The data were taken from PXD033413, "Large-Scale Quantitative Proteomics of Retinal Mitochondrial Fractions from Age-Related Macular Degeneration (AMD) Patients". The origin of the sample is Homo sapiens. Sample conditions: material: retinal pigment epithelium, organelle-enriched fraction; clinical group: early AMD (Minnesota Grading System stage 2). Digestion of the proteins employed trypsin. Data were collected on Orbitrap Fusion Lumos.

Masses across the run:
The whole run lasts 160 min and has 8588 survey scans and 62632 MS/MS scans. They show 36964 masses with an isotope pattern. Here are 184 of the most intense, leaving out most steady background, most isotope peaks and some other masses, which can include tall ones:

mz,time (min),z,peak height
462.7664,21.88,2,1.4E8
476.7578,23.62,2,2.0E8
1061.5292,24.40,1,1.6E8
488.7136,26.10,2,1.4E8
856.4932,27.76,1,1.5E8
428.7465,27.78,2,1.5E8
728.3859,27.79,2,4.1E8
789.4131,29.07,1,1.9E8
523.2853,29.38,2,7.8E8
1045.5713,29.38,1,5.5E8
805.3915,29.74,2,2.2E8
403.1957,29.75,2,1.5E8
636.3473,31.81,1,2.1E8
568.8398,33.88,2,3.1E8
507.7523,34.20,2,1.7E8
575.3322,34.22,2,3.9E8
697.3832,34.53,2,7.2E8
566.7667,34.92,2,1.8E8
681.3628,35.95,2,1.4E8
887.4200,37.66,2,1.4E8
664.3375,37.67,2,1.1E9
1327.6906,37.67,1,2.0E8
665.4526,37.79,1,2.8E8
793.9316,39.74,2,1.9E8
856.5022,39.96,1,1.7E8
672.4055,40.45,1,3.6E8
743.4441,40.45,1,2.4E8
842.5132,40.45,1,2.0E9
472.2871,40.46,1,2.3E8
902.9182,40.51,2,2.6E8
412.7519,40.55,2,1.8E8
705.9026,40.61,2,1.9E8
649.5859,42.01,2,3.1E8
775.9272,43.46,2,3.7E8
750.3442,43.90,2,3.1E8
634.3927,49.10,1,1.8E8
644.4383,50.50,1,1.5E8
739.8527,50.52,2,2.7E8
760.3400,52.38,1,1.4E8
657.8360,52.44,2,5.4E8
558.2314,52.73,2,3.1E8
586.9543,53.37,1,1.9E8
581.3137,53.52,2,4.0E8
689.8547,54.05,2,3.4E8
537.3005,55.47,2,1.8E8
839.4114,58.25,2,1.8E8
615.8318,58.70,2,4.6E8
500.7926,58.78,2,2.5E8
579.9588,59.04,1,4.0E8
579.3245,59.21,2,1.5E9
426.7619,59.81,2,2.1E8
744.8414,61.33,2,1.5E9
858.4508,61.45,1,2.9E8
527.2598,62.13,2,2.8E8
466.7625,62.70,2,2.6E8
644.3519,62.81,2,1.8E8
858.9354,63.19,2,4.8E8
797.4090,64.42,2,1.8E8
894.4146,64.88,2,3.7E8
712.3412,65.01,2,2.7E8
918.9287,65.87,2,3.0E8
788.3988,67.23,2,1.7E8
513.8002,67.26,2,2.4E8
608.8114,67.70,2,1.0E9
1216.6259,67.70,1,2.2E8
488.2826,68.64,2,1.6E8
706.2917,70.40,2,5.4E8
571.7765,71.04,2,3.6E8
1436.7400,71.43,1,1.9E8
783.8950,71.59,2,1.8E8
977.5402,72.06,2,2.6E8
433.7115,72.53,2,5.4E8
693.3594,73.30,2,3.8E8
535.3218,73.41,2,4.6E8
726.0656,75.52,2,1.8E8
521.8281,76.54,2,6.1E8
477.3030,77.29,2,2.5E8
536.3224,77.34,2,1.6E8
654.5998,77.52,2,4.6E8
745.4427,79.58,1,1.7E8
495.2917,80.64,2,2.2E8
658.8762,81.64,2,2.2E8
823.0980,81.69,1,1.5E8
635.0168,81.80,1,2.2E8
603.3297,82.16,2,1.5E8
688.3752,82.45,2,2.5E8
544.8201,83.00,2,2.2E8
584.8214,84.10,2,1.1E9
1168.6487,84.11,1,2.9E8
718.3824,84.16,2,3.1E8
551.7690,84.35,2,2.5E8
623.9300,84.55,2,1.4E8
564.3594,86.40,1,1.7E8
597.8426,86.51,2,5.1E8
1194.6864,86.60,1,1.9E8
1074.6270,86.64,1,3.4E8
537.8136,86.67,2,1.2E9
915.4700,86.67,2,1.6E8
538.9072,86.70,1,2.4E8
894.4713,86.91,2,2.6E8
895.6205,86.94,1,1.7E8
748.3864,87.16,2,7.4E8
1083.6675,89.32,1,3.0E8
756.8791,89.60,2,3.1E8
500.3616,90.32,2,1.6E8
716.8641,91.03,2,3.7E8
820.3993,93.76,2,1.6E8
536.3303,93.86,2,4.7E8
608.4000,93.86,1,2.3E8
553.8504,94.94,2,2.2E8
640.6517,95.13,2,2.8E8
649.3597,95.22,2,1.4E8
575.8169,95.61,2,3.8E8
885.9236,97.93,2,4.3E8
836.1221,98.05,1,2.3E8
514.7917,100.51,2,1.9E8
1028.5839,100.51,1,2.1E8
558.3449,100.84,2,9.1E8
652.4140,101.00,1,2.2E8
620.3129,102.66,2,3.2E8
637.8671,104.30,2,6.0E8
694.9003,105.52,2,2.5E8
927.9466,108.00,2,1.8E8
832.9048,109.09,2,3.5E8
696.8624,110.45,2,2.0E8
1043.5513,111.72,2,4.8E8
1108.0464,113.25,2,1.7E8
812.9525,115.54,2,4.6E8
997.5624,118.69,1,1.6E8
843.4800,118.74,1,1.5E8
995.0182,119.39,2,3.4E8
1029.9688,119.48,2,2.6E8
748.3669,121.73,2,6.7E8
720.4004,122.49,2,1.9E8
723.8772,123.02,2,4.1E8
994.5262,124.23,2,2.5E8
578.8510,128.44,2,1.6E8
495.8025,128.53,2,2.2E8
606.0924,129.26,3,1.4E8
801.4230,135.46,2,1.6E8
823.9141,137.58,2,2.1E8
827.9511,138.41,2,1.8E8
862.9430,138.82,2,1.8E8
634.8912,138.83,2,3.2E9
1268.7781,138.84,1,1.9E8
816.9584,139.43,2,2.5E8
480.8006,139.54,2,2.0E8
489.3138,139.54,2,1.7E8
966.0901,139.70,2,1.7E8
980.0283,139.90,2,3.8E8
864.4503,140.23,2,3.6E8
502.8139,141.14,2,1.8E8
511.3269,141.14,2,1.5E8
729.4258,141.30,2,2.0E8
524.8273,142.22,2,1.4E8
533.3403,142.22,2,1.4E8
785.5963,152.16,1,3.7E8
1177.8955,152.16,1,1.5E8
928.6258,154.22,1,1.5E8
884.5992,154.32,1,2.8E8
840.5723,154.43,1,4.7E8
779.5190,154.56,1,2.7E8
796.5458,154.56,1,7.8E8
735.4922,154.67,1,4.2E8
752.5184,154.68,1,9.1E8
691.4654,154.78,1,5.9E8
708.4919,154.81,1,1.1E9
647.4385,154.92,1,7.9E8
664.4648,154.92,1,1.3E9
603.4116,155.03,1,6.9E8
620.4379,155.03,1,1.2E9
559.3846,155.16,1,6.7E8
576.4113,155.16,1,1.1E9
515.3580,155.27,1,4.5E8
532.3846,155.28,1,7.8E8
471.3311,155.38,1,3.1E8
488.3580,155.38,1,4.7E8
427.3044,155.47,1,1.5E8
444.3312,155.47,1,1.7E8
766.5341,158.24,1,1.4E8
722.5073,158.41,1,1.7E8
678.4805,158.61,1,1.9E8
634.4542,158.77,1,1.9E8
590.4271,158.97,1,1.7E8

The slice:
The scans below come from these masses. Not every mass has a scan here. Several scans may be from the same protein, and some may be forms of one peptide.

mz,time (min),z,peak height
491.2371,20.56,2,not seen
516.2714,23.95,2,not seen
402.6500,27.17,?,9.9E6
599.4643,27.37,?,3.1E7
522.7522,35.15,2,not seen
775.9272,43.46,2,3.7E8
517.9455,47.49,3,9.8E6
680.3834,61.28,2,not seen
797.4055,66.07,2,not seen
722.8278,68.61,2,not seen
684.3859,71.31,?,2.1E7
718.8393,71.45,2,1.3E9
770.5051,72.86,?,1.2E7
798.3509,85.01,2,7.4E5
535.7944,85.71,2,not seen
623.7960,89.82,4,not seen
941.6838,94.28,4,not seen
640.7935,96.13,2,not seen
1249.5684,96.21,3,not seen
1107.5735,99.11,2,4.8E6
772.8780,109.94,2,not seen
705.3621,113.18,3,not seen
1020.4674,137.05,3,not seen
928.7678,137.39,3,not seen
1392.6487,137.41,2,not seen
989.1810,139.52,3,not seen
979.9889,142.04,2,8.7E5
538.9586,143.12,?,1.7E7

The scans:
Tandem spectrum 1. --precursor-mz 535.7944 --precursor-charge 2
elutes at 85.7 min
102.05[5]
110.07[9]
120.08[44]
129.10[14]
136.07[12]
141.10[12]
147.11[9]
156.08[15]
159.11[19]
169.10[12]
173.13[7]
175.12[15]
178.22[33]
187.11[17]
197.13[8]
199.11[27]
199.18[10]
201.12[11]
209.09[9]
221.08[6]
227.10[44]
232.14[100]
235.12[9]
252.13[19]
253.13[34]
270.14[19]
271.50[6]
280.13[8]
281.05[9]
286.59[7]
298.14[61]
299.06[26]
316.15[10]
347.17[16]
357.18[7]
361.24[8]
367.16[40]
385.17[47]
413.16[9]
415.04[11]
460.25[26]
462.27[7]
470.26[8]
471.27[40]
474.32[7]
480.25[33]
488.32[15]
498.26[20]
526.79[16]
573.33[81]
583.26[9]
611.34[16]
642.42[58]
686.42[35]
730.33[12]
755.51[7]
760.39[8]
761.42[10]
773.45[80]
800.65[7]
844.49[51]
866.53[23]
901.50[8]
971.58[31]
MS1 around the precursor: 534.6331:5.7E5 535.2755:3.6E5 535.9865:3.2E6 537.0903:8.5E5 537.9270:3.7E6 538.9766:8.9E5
Fragment assignments:
175.12  y_1
460.25  y_4
573.33  y_5
686.42  y_6
385.17  b_4
498.26  b_5
611.34  b_6
367.16  b_4-H2O
480.25  b_5-H2O
357.18  a_4
526.79  precursor-H2O++
102.05  imm E
Best match: TGEPLLTSPR
Est. probability: 0.40
Other candidates: none

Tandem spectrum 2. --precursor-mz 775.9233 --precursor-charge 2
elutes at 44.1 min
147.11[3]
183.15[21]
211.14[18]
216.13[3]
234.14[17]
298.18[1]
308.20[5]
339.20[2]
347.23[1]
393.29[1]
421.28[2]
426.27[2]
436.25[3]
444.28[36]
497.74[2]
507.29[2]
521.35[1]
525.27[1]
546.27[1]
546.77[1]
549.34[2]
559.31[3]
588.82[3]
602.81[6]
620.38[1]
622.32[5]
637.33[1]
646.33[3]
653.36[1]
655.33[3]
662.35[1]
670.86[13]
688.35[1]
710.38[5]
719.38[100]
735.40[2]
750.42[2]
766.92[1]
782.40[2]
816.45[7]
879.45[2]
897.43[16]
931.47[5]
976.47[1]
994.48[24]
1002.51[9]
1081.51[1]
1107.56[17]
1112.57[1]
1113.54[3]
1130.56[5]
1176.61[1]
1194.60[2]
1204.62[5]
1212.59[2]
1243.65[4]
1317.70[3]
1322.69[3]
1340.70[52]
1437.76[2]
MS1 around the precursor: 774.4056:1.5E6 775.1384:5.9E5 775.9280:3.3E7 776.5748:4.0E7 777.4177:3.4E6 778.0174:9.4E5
Fragment assignments:
147.11  y_1
234.14  y_2
347.23  y_3
444.28  y_4
559.31  y_5
688.35  y_6
816.45  y_7
931.47  y_8
1002.51  y_9
1130.56  y_10
1243.65  y_11
622.32  y_11++
1340.70  y_12
670.86  y_12++
1437.76  y_13
719.38  y_13++
211.14  b_2
308.20  b_3
421.28  b_4
549.34  b_5
620.38  b_6
735.40  b_7
1107.56  b_10
1204.62  b_11
602.81  b_11++
1317.70  b_12
216.13  y_2-H2O
426.27  y_4-H2O
1112.57  y_10-H2O
1113.54  y_10-NH3
1322.69  y_12-H2O
662.35  y_12-NH3++
710.38  y_13-H2O++
183.15  a_2
393.29  a_4
521.35  a_5
766.92  precursor-H2O++
298.18  internal PIS
339.20  internal PLQ
436.25  internal PPLQ
507.29  internal PPLQA
525.27  internal PLQAD
653.36  internal PLQADK
Best match: IPPLQADKEDPISK
Est. probability: 0.99
Other candidates: none

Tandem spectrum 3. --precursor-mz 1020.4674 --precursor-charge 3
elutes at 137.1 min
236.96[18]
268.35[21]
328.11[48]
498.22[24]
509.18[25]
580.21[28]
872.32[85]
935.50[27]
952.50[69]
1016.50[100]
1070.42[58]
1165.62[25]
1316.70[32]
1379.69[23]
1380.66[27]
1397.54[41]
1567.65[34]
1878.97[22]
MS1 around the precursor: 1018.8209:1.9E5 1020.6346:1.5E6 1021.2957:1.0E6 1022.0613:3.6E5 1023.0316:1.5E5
Fragment assignments:
1016.50  y_8
1379.69  y_11
509.18  b_4
580.21  b_5
872.32  b_7
1070.42  b_9
1397.54  b_12
1567.65  b_14
952.50  y_8-CH4SO
328.11  internal PDD
498.22  internal PDDVA
Best match: C(+39.99)VEHAYEPTPDDVAISYLPLAHM(+15.99)FER
Est. probability: 0.35
Other candidates: none

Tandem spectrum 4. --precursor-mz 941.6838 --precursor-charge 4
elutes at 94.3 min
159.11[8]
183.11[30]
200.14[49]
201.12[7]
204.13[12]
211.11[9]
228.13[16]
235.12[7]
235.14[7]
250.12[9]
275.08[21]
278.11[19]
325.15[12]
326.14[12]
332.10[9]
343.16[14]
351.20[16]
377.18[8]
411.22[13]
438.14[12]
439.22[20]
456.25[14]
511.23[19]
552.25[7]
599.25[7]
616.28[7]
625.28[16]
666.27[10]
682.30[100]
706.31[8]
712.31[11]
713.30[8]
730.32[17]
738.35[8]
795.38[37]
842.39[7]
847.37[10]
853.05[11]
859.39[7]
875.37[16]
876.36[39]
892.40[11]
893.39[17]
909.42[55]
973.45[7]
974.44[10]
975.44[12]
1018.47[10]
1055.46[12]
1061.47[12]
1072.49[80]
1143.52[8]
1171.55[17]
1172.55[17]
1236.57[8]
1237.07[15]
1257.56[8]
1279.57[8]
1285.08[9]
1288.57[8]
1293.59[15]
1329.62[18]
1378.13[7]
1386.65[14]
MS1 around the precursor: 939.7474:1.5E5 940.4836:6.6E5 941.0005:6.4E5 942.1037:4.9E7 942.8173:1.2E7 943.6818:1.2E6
Fragment assignments:
204.13  y_2
351.20  y_3
511.23  y_4
625.28  y_5
682.30  y_6
795.38  y_7
909.42  y_8
1072.49  y_9
1171.55  y_10
1329.62  y_12
1172.55  y_21++
1236.57  y_23++
1293.59  y_24++
1386.65  y_26++
228.13  b_2
343.16  b_3
456.25  b_4
616.28  b_5
730.32  b_6
893.39  b_7
892.40  y_8-NH3
1055.46  y_9-NH3
1285.08  y_24-NH3++
1378.13  y_26-NH3++
211.11  b_2-NH3
325.15  b_3-H2O
326.14  b_3-NH3
439.22  b_4-NH3
599.25  b_5-NH3
712.31  b_6-H2O
875.37  b_7-H2O
876.36  b_7-NH3
974.44  b_8-H2O
1061.47  b_9-H2O
973.45  b_18-H2O++
1288.57  b_24-NH3++
200.14  a_2
183.11  internal TV-H2O
201.12  internal TV
235.12  internal HP
250.12  internal NY-CO
275.08  internal C(+57.02)N
278.11  internal NY
332.10  internal GNC(+57.02)
377.18  internal NYV
438.14  internal C(+57.02)NY
706.31  internal PHIEND
1237.07  y_23++ iso1
Best match: QVDLC(+57.02)NYVSVNGATAHPHIENDGTVYNIGNC(+57.02)FGK
Est. probability: 0.99
Other candidates: none

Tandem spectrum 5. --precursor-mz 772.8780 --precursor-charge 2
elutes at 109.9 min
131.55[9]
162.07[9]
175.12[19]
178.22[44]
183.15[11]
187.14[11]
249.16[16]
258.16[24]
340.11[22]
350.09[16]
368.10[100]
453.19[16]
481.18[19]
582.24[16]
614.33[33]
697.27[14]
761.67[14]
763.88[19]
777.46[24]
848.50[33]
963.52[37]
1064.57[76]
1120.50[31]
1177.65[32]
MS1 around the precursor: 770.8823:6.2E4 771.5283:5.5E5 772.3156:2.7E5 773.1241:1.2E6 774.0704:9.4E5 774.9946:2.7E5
Fragment assignments:
175.12  y_1
777.46  y_7
848.50  y_8
963.52  y_9
1064.57  y_10
1177.65  y_11
368.10  b_3
481.18  b_4
582.24  b_5
697.27  b_6
350.09  b_3-H2O
340.11  a_3
453.19  a_4
763.88  precursor-H2O++
Best match: C(+39.99)SHLTDAGFTLLAR
Est. probability: 0.40
Other candidates: none

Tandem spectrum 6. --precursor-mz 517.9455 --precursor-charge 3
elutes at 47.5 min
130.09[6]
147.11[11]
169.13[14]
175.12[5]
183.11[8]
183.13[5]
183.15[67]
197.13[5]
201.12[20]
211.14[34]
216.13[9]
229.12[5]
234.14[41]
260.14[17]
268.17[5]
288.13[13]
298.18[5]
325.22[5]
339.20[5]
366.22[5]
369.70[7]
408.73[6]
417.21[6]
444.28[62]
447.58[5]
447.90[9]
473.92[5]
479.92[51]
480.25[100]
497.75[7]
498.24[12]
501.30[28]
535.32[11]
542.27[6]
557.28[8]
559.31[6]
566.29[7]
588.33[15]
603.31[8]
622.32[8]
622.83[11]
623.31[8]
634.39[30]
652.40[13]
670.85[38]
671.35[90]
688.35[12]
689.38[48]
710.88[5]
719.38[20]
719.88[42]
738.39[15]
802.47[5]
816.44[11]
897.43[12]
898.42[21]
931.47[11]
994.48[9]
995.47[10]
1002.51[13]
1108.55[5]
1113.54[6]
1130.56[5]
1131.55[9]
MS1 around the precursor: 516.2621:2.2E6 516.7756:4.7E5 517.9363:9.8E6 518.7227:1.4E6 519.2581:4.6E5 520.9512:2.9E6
Against scan 2, the neutral mass is about 0.98 Da heavier. Shared peaks include that scan's y_1, y_2, y_4, y_5, y_6, y_7, y_8 and y_9. Moved by the same mass, divided by the ion's charge: scan 2's b_10 to 1108.55, b_11++ to 603.31, y_10 to 1131.55, y_11++ to 622.83, y_12++ to 671.35.
Fragment assignments:
147.11  y_1
234.14  y_2
444.28  y_4
559.31  y_5
688.35  y_6
816.44  y_7
408.73  y_7++
931.47  y_8
1002.51  y_9
1131.55  y_10
566.29  y_10++
622.83  y_11++
671.35  y_12++
719.88  y_13++
480.25  y_13+++
211.14  b_2
1108.55  b_10
603.31  b_11++
130.09  y_1-NH3
216.13  y_2-H2O
542.27  y_5-NH3
1113.54  y_10-H2O
557.28  y_10-H2O++
710.88  y_13-H2O++
183.15  a_2
183.11  internal IS-H2O
201.12  internal IS
298.18  internal PIS
623.31  internal PPLQ(+0.98)AD
Best match: IPPLQ(+0.98)ADKEDPISK
Est. probability: 0.99
Other candidates: none

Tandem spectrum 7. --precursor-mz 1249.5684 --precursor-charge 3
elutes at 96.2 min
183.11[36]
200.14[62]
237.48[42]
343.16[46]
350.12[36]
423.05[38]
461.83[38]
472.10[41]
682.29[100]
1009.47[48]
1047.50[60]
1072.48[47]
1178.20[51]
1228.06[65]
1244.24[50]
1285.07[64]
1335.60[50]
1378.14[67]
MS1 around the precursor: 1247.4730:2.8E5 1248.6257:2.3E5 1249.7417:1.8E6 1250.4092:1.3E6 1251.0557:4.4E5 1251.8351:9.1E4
Fragment assignments:
682.29  y_6
1072.48  y_9
1009.47  y_18++
1228.06  y_23++
1285.07  y_24++
1378.14  y_26++
343.16  b_3
200.14  a_2
Best match: QVDLC(+57.02)NYVSVNGATAHPHIEN(-17.03)DGTVYNIGNC(+57.02)FGK
Est. probability: 0.30
Other candidates: none

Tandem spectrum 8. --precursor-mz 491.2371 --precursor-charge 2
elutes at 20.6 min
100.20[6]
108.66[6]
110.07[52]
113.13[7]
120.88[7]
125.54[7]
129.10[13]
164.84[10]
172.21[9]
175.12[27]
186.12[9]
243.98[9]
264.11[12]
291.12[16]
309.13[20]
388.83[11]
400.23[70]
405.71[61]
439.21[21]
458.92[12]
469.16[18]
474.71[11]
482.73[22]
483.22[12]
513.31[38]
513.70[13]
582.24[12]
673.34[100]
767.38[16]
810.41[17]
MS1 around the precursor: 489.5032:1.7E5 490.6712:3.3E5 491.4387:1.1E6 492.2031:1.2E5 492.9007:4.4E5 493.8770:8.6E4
Fragment assignments:
175.12  y_1
400.23  y_3
513.31  y_4
673.34  y_5
810.41  y_6
405.71  y_6++
309.13  b_3
469.16  b_4
582.24  b_5
291.12  b_3-H2O
482.73  precursor-NH3++
110.07  imm H
Best match: NGHC(+57.02)IPQR
Est. probability: 0.99
Other candidates: none

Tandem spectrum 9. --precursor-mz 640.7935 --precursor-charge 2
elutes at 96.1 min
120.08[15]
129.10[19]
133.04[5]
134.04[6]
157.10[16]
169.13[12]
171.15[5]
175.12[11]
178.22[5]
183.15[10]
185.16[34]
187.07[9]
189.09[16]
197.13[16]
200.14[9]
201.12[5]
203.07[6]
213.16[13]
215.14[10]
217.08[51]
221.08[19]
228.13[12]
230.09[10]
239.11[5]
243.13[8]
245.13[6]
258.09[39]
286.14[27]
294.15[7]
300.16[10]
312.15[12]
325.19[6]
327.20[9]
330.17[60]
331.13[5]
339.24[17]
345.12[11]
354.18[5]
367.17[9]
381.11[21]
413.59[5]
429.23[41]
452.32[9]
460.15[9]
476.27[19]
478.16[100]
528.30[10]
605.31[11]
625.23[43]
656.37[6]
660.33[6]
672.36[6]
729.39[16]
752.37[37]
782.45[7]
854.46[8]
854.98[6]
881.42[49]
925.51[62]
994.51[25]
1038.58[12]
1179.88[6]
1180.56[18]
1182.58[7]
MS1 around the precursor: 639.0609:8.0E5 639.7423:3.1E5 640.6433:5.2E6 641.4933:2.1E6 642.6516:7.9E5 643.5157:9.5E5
Fragment assignments:
134.04  y_1
221.08  y_2
381.11  y_3
478.16  y_4
625.23  y_5
217.08  b_2
330.17  b_3
429.23  b_4
528.30  b_5
656.37  b_6
203.07  y_2-H2O
460.15  y_4-H2O
312.15  b_3-H2O
189.09  a_2
327.20  internal VVQ
345.12  internal PC(+57.02)S
120.08  imm F
133.04  imm C(cam)
Best match: SEIVVQFPC(+57.02)SD
Est. probability: 0.99
Other candidates: none

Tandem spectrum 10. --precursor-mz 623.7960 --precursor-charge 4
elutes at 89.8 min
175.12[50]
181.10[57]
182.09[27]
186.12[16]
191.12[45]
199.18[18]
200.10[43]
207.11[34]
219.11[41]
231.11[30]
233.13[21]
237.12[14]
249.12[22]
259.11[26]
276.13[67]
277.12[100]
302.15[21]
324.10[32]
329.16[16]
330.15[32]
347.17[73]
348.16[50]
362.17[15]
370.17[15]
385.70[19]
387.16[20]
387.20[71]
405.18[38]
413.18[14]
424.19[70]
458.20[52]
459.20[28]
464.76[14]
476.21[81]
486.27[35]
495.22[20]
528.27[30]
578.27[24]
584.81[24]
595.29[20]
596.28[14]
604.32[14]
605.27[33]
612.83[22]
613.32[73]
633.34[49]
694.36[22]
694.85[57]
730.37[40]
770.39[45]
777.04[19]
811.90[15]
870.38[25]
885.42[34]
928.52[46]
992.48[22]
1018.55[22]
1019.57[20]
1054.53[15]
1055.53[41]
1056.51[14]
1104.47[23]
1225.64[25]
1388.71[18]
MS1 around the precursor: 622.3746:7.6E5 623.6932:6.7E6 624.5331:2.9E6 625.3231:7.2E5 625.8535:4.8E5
Fragment assignments:
175.12  y_1
387.20  y_3
486.27  y_4
633.34  y_5
770.39  y_6
385.70  y_6++
885.42  y_7
1055.53  y_9
528.27  y_9++
584.81  y_10++
1225.64  y_11
613.32  y_11++
1388.71  y_12
694.85  y_12++
730.37  y_13++
811.90  y_14++
992.48  y_17++
777.04  y_20+++
324.10  b_2
870.38  b_7
1104.47  b_9
370.17  y_3-NH3
604.32  y_11-H2O++
362.17  internal PYT
Best match: YC(+57.02)GKPYTYAYGLGLN(+0.98)HFVPDR
Est. probability: 0.99
Other candidates: none

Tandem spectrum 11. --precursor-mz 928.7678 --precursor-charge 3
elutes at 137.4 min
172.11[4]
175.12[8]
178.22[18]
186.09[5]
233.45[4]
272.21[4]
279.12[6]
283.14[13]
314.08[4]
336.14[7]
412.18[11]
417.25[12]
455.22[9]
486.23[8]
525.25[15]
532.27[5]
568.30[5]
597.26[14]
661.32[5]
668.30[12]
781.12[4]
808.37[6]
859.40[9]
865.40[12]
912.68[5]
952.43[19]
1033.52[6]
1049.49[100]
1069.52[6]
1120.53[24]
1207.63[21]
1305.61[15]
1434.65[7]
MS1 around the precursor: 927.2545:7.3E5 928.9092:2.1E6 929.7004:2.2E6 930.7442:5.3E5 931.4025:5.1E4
Fragment assignments:
175.12  y_1
417.25  y_3
532.27  y_4
661.32  y_5
865.40  y_7
952.43  y_8
1049.49  y_9
525.25  y_9++
1120.53  y_10
1305.61  y_12
1434.65  y_13
279.12  b_2
336.14  b_3
186.09  internal GQ
283.14  internal PGQ
412.18  internal PGQE
597.26  internal PGQEGQ
Best match: MFGFLGTSGGLPGQEGQAPSGFEDLER
Est. probability: 0.99
Other candidates: none

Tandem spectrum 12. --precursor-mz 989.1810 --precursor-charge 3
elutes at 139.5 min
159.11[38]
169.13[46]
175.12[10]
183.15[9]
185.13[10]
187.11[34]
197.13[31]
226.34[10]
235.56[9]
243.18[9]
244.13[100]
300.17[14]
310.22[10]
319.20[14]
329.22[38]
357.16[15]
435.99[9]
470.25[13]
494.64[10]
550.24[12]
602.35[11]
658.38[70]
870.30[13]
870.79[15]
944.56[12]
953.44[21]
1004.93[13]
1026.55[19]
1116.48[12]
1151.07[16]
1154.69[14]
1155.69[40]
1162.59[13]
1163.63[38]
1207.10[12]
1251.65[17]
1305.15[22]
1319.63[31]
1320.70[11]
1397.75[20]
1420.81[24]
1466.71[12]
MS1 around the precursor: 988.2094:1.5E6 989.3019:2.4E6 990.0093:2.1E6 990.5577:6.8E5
Fragment assignments:
319.20  y_3
658.38  y_6
1163.63  y_11
1397.75  y_13
1207.10  y_22++
1305.15  y_24++
187.11  b_2
244.13  b_3
159.11  a_2
470.25  internal PVLC(+57.02)
Best match: SVGIPVLC(+57.02)LNSVDDVFSPSHAIPIETAK
Est. probability: 0.90
Other candidates: none

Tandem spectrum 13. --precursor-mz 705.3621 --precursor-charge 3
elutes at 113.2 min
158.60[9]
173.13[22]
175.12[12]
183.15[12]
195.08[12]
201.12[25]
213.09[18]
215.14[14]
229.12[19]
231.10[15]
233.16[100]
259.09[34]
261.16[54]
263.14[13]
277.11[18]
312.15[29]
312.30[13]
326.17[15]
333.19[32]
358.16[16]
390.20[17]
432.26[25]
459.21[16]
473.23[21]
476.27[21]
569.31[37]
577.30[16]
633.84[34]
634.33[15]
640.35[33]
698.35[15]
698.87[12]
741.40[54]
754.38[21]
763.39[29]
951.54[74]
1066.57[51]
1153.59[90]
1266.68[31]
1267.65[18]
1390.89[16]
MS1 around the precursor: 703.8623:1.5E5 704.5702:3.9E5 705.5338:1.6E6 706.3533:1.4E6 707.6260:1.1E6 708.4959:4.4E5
Fragment assignments:
175.12  y_1
333.19  y_3
432.26  y_4
569.31  y_5
640.35  y_6
741.40  y_7
951.54  y_9
476.27  y_9++
1066.57  y_10
1153.59  y_11
577.30  y_11++
1266.68  y_12
633.84  y_12++
698.35  y_13++
261.16  b_2
390.20  b_3
754.38  y_14-NH3++
473.23  b_4-H2O
233.16  a_2
173.13  internal TV-CO
195.08  internal S(+27.99)P-H2O
201.12  internal TV
213.09  internal S(+27.99)P
215.14  internal LT
229.12  internal VE
231.10  internal ET
259.09  internal EE
326.17  internal S(+27.99)PL
358.16  internal VEE
459.21  internal ETVE
Best match: LFETVEELSS(+27.99)PLTAHVTGR
Est. probability: 0.85
Other candidates: none

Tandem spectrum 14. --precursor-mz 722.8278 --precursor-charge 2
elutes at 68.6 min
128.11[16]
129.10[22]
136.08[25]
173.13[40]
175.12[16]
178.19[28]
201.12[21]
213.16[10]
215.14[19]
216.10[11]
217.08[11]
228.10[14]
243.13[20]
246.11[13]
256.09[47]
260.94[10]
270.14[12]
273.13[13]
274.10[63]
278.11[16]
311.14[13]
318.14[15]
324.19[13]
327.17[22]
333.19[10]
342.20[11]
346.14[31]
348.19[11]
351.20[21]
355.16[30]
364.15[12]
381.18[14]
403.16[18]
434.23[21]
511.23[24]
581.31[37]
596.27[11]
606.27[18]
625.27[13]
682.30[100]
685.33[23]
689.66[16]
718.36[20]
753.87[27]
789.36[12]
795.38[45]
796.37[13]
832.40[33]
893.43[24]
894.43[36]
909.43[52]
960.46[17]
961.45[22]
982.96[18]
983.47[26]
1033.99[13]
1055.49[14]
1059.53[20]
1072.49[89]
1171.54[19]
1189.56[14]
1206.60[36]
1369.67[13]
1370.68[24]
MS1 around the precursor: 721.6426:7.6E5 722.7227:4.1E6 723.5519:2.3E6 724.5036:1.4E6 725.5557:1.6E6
Compared with scan 4, the neutral mass is about 2319.07 Da lighter. The peaks in common include that scan's y_3, y_4, y_5, y_6, y_7, y_8, y_9 and y_10.
Fragment assignments:
351.20  y_3
511.23  y_4
625.27  y_5
682.30  y_6
795.38  y_7
909.43  y_8
1072.49  y_9
1171.54  y_10
274.10  b_3
129.10  y_1-H2O
333.19  y_3-H2O
256.09  b_3-H2O
355.16  b_4-H2O
246.11  a_3
136.08  imm Y
Best match: DGTVYNIGNC(+57.02)FGK
Est. probability: 0.99
Other candidates: none

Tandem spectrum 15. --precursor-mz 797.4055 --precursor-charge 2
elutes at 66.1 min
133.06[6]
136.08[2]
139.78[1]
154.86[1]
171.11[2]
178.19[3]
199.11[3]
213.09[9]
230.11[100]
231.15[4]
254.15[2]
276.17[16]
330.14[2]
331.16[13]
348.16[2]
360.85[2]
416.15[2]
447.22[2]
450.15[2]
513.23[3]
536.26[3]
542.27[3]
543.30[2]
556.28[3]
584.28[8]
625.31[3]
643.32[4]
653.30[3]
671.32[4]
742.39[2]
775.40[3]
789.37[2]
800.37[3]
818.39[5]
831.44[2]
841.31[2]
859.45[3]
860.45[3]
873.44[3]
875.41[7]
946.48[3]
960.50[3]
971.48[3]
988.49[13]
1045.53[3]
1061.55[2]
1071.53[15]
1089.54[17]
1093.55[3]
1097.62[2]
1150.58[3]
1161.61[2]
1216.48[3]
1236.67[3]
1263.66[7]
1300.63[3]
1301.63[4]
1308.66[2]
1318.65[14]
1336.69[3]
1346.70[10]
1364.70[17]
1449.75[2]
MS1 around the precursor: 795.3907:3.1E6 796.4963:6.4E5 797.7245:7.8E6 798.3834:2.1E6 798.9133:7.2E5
Fragment assignments:
133.06  y_1
230.11  y_2
331.16  y_3
971.48  y_9
1318.65  y_12
276.17  b_2
859.45  b_7
946.48  b_8
1093.55  b_9
1150.58  b_10
1263.66  b_11
1364.70  b_12
213.09  y_2-NH3
1300.63  y_12-H2O
1301.63  y_12-NH3
1346.70  b_12-H2O
171.11  internal GL
199.11  internal TP
330.14  internal PSY-H2O
348.16  internal PSY
447.22  internal PSYV
584.28  internal PSYVH
671.32  internal PSYVHS
136.08  imm Y
Best match: FKPSYVHSFGLTPN
Est. probability: 0.99
Other candidates: none

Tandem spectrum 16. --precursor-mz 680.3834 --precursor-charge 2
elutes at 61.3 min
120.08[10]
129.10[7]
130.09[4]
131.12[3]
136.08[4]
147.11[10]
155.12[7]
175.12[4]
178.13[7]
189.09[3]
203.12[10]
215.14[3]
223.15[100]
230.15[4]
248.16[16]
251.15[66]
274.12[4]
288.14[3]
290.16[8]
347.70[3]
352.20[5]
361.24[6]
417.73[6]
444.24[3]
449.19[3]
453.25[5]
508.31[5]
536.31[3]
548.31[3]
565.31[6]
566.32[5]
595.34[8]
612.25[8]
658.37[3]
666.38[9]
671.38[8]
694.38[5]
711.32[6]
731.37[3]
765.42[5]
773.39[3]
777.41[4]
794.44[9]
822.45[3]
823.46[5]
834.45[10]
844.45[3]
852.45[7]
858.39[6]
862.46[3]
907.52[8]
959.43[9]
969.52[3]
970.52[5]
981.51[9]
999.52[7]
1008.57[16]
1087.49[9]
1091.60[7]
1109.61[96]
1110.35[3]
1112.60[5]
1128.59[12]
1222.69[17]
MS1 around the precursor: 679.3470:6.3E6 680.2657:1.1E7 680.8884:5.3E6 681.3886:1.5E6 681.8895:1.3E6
Fragment assignments:
147.11  y_1
248.16  y_2
361.24  y_3
508.31  y_4
595.34  y_5
666.38  y_6
794.44  y_7
907.52  y_8
1008.57  y_9
1109.61  y_10
1222.69  y_11
251.15  b_2
352.20  b_3
453.25  b_4
566.32  b_5
694.38  b_6
347.70  b_6++
765.42  b_7
852.45  b_8
999.52  b_9
1112.60  b_10
129.10  y_1-H2O
130.09  y_1-NH3
230.15  y_2-H2O
777.41  y_7-NH3
1091.60  y_10-H2O
548.31  b_5-H2O
834.45  b_8-H2O
417.73  b_8-H2O++
981.51  b_9-H2O
223.15  a_2
671.38  precursor-H2O++
215.14  internal IT
444.24  internal TTLQ
120.08  imm F
Best match: HITTLQASFLTK
Est. probability: 0.99
Other candidates: none

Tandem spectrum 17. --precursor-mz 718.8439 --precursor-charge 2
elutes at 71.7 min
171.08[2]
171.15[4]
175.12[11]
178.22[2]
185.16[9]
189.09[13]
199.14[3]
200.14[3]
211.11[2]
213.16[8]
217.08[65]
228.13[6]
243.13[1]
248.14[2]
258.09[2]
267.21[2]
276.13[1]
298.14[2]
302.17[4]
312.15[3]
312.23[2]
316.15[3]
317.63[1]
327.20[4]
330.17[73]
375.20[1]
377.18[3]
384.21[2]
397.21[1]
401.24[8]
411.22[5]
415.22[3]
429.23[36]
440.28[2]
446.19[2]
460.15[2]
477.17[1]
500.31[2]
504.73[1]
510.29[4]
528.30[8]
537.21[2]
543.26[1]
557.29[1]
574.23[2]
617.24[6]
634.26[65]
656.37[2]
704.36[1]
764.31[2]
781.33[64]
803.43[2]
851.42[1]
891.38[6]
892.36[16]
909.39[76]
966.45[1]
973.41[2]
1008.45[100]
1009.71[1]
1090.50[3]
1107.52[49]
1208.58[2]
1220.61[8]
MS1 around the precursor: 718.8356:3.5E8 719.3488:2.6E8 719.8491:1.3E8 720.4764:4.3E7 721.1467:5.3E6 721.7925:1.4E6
Against scan 9, this peptide measures about 156.10 Da heavier. Shared peaks include scan 9's b_2, b_3, b_4 and b_5. Moved by the same mass: scan 9's y_2 to 377.18 (y_3 here), y_3 to 537.21 (y_4 here), y_4 to 634.26 (y_5 here), y_5 to 781.33 (y_6 here).
Fragment assignments:
175.12  y_1
377.18  y_3
537.21  y_4
634.26  y_5
781.33  y_6
909.39  y_7
1008.45  y_8
504.73  y_8++
1107.52  y_9
1220.61  y_10
217.08  b_2
330.17  b_3
429.23  b_4
528.30  b_5
803.43  b_7
617.24  y_5-NH3
764.31  y_6-NH3
891.38  y_7-H2O
892.36  y_7-NH3
446.19  y_7-H2O++
1090.50  y_9-NH3
312.15  b_3-H2O
411.22  b_4-H2O
510.29  b_5-H2O
189.09  a_2
302.17  a_3
401.24  a_4
500.31  a_5
171.15  internal VV-CO
185.16  internal IV-CO
199.14  internal VV
200.14  internal VQ-CO
213.16  internal IV
228.13  internal VQ
243.13  internal EI
248.14  internal QF-CO
258.09  internal PC(+57.02)
276.13  internal QF
312.23  internal IVV
327.20  internal VVQ
375.20  internal VQF
440.28  internal IVVQ
460.15  internal PC(+57.02)SD
Best match: SEIVVQFPC(+57.02)SDR
Est. probability: 0.99
Other candidates: none

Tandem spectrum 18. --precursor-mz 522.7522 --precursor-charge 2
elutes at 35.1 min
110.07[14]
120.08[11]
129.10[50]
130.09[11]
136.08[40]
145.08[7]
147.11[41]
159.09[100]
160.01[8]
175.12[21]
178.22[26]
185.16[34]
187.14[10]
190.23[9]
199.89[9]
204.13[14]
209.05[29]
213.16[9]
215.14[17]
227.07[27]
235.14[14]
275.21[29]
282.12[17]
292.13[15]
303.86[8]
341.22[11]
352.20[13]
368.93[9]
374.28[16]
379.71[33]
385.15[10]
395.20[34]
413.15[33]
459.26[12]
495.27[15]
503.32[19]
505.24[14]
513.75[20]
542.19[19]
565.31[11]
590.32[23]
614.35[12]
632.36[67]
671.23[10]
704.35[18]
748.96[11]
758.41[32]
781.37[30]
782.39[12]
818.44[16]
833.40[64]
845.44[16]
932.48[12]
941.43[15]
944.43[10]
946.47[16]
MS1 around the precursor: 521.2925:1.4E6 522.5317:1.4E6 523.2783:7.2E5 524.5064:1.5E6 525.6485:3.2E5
Fragment assignments:
147.11  y_1
275.21  y_2
374.28  y_3
503.32  y_4
632.36  y_5
818.44  y_6
227.07  b_2
413.15  b_3
542.19  b_4
671.23  b_5
129.10  y_1-H2O
130.09  y_1-NH3
614.35  y_5-H2O
209.05  b_2-H2O
385.15  a_3
513.75  precursor-H2O++
159.09  imm W
Best match: EN(-17.03)WEEVKK
Est. probability: 0.70
Other candidates: none

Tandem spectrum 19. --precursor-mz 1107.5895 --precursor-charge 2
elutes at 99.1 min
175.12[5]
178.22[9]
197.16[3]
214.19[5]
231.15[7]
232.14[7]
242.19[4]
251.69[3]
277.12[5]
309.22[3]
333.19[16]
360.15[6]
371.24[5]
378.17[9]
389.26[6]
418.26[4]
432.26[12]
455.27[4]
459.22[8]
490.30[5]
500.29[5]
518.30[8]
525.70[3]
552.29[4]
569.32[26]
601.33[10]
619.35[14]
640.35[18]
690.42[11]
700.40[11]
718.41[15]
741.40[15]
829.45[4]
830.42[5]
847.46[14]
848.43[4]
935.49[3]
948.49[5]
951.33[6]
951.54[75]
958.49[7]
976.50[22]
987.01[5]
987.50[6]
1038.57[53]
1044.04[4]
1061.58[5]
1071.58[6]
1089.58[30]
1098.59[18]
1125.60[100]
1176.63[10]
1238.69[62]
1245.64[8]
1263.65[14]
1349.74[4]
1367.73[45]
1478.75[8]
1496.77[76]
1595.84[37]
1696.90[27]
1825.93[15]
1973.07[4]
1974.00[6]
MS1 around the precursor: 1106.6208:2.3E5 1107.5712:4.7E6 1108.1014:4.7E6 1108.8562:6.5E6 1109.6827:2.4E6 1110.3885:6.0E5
Compared with scan 13, the neutral mass is about 100.10 Da heavier. The peaks in common include that scan's y_1, y_3, y_4, y_5, y_6, y_7 and y_9.
Fragment assignments:
175.12  y_1
232.14  y_2
333.19  y_3
432.26  y_4
569.32  y_5
640.35  y_6
741.40  y_7
951.54  y_9
1038.57  y_10
1125.60  y_11
1238.69  y_12
1367.73  y_13
1496.77  y_14
1595.84  y_15
1696.90  y_16
1825.93  y_17
987.01  y_18++
242.19  b_2
389.26  b_3
518.30  b_4
619.35  b_5
718.41  b_6
847.46  b_7
976.50  b_8
1089.58  b_9
1176.63  b_10
1263.65  b_11
552.29  y_5-NH3
1478.75  y_14-H2O
371.24  b_3-H2O
500.29  b_4-H2O
601.33  b_5-H2O
700.40  b_6-H2O
829.45  b_7-H2O
958.49  b_8-H2O
1071.58  b_9-H2O
1245.64  b_11-H2O
214.19  a_2
490.30  a_4
690.42  a_6
1098.59  precursor-H2O++
277.12  internal FE
360.15  internal FET-H2O
378.17  internal FET
987.50  y_18++ iso1
Best match: KLFETVEELSSPLTAHVTGR
Est. probability: 0.99
Other candidates: none

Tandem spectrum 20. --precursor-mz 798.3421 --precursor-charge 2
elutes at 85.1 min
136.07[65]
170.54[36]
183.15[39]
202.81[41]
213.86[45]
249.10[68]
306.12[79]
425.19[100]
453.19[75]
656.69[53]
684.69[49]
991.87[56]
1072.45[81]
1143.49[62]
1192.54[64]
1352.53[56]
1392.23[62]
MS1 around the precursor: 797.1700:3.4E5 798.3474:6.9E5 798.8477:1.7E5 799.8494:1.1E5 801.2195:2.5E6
Fragment assignments:
1072.45  y_8
1143.49  y_9
249.10  b_2
306.12  b_3
453.19  b_4
425.19  a_4
136.07  imm Y
Best match: (-17.03)-QHGFASFSDYYYK
Est. probability: 0.90
Other candidates: none

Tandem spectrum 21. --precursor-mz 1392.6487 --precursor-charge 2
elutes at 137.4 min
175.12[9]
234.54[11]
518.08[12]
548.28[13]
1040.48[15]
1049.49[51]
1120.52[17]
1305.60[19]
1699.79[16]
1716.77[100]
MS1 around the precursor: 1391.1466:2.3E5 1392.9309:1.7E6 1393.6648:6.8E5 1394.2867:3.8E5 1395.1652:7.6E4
Same neutral mass as scan 11, in a different charge state and at about the same time. The peaks in common include scan 11's y_1, y_9, y_10 and y_12.
Fragment assignments:
175.12  y_1
1049.49  y_9
1120.52  y_10
1305.60  y_12
1716.77  y_16
Best match: MFGFLGTSGGLPGQEGQAPSGFEDLER
Est. probability: 0.60
Other candidates: none

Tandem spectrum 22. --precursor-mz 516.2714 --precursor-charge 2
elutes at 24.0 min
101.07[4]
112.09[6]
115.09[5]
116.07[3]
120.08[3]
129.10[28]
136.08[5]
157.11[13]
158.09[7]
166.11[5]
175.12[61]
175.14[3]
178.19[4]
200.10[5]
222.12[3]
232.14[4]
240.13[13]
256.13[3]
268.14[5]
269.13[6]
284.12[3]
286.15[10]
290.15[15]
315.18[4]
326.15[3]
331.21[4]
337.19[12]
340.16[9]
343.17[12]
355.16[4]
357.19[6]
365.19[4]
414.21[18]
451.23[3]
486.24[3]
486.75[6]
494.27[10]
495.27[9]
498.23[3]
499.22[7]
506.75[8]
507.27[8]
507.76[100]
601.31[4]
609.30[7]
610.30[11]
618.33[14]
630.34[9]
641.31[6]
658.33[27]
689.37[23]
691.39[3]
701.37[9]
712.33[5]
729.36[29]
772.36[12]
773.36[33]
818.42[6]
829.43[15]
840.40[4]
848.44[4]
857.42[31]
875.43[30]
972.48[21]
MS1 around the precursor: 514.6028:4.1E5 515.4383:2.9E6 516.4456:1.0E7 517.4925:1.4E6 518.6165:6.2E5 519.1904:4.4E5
Fragment assignments:
175.12  y_1
618.33  y_5
689.37  y_6
818.42  y_7
875.43  y_8
343.17  b_3
414.21  b_4
256.13  b_5++
658.33  b_6
729.36  b_7
365.19  b_7++
857.42  b_8
157.11  y_1-H2O
158.09  y_1-NH3
286.15  y_2-NH3
357.19  y_3-NH3
601.31  y_5-NH3
326.15  b_3-NH3
641.31  b_6-NH3
712.33  b_7-NH3
840.40  b_8-NH3
315.18  a_3
630.34  a_6
701.37  a_7
829.43  a_8
507.27  precursor-H2O++
507.76  precursor-NH3++
200.10  internal AQ
355.16  internal GEAP
101.07  imm Q
112.09  imm R-NH3
120.08  imm F
Best match: RGEAPFAQR
Est. probability: 0.99
Other candidates: none

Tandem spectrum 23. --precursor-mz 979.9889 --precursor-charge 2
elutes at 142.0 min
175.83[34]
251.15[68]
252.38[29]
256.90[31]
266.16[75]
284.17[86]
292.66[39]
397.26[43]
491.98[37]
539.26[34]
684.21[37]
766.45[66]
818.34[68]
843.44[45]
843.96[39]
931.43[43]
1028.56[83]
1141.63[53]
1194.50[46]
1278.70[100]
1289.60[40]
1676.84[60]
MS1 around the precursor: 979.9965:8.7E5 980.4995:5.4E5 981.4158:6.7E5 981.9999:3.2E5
Fragment assignments:
284.17  y_2
397.26  y_3
766.45  y_7
1028.56  y_9
1141.63  y_10
1278.70  y_11
843.44  y_14++
818.34  b_7
931.43  b_8
266.16  y_2-H2O
251.15  internal HL
Best match: GSEPFYHLFDGQALLHK
Est. probability: 0.90
Other candidates: none

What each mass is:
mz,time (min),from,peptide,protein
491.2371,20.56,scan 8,NGHC(+57.02)IPQR,SORL1
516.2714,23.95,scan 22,RGEAPFAQR,COA3
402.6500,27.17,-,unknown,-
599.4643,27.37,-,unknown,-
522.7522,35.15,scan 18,EN(-17.03)WEEVKK (uncertain),"RPE65, if the peptide is right"
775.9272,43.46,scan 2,IPPLQADKEDPISK,RPE65
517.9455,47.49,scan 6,IPPLQ(+0.98)ADKEDPISK,RPE65
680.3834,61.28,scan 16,HITTLQASFLTK,RAB21
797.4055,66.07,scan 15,FKPSYVHSFGLTPN,RPE65
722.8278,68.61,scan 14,DGTVYNIGNC(+57.02)FGK,RPE65
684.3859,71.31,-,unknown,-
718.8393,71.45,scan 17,SEIVVQFPC(+57.02)SDR,RPE65
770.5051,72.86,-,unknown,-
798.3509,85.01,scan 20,(-17.03)-QHGFASFSDYYYK,SARAF
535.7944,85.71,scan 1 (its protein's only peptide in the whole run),TGEPLLTSPR (only a guess),"LGSN, if the peptide is right (rests on one peptide)"
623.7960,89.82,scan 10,YC(+57.02)GKPYTYAYGLGLN(+0.98)HFVPDR,RPE65
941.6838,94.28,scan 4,QVDLC(+57.02)NYVSVNGATAHPHIENDGTVYNIGNC(+57.02)FGK,RPE65
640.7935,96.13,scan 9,SEIVVQFPC(+57.02)SD,RPE65
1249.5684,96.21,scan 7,QVDLC(+57.02)NYVSVNGATAHPHIEN(-17.03)DGTVYNIGNC(+57.02)FGK (only a guess),"RPE65, if the peptide is right"
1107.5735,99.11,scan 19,KLFETVEELSSPLTAHVTGR,RPE65
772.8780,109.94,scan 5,C(+39.99)SHLTDAGFTLLAR (only a guess),"FBXL2, if the peptide is right"
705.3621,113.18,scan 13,LFETVEELSS(+27.99)PLTAHVTGR,RPE65
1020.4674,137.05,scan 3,C(+39.99)VEHAYEPTPDDVAISYLPLAHM(+15.99)FER (only a guess),"ACSL5, if the peptide is right"
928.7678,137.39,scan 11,MFGFLGTSGGLPGQEGQAPSGFEDLER,MYO7A
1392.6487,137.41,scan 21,MFGFLGTSGGLPGQEGQAPSGFEDLER (uncertain),"MYO7A, if the peptide is right"
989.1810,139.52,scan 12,SVGIPVLC(+57.02)LNSVDDVFSPSHAIPIETAK,ABHD3
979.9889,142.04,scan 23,GSEPFYHLFDGQALLHK,RPE65
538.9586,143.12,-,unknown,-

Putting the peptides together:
- Scans 2, 4, 6, 9, 10, 13, 14, 15, 17, 19 and 23: 10 peptides of Retinoid isomerohydrolase (RPE65, Q16518). These scans cover residues 14-33, 53-69, 165-198, 209-248 and 426-446 of its 533 residues. Scans 7 and 18 may belong here too.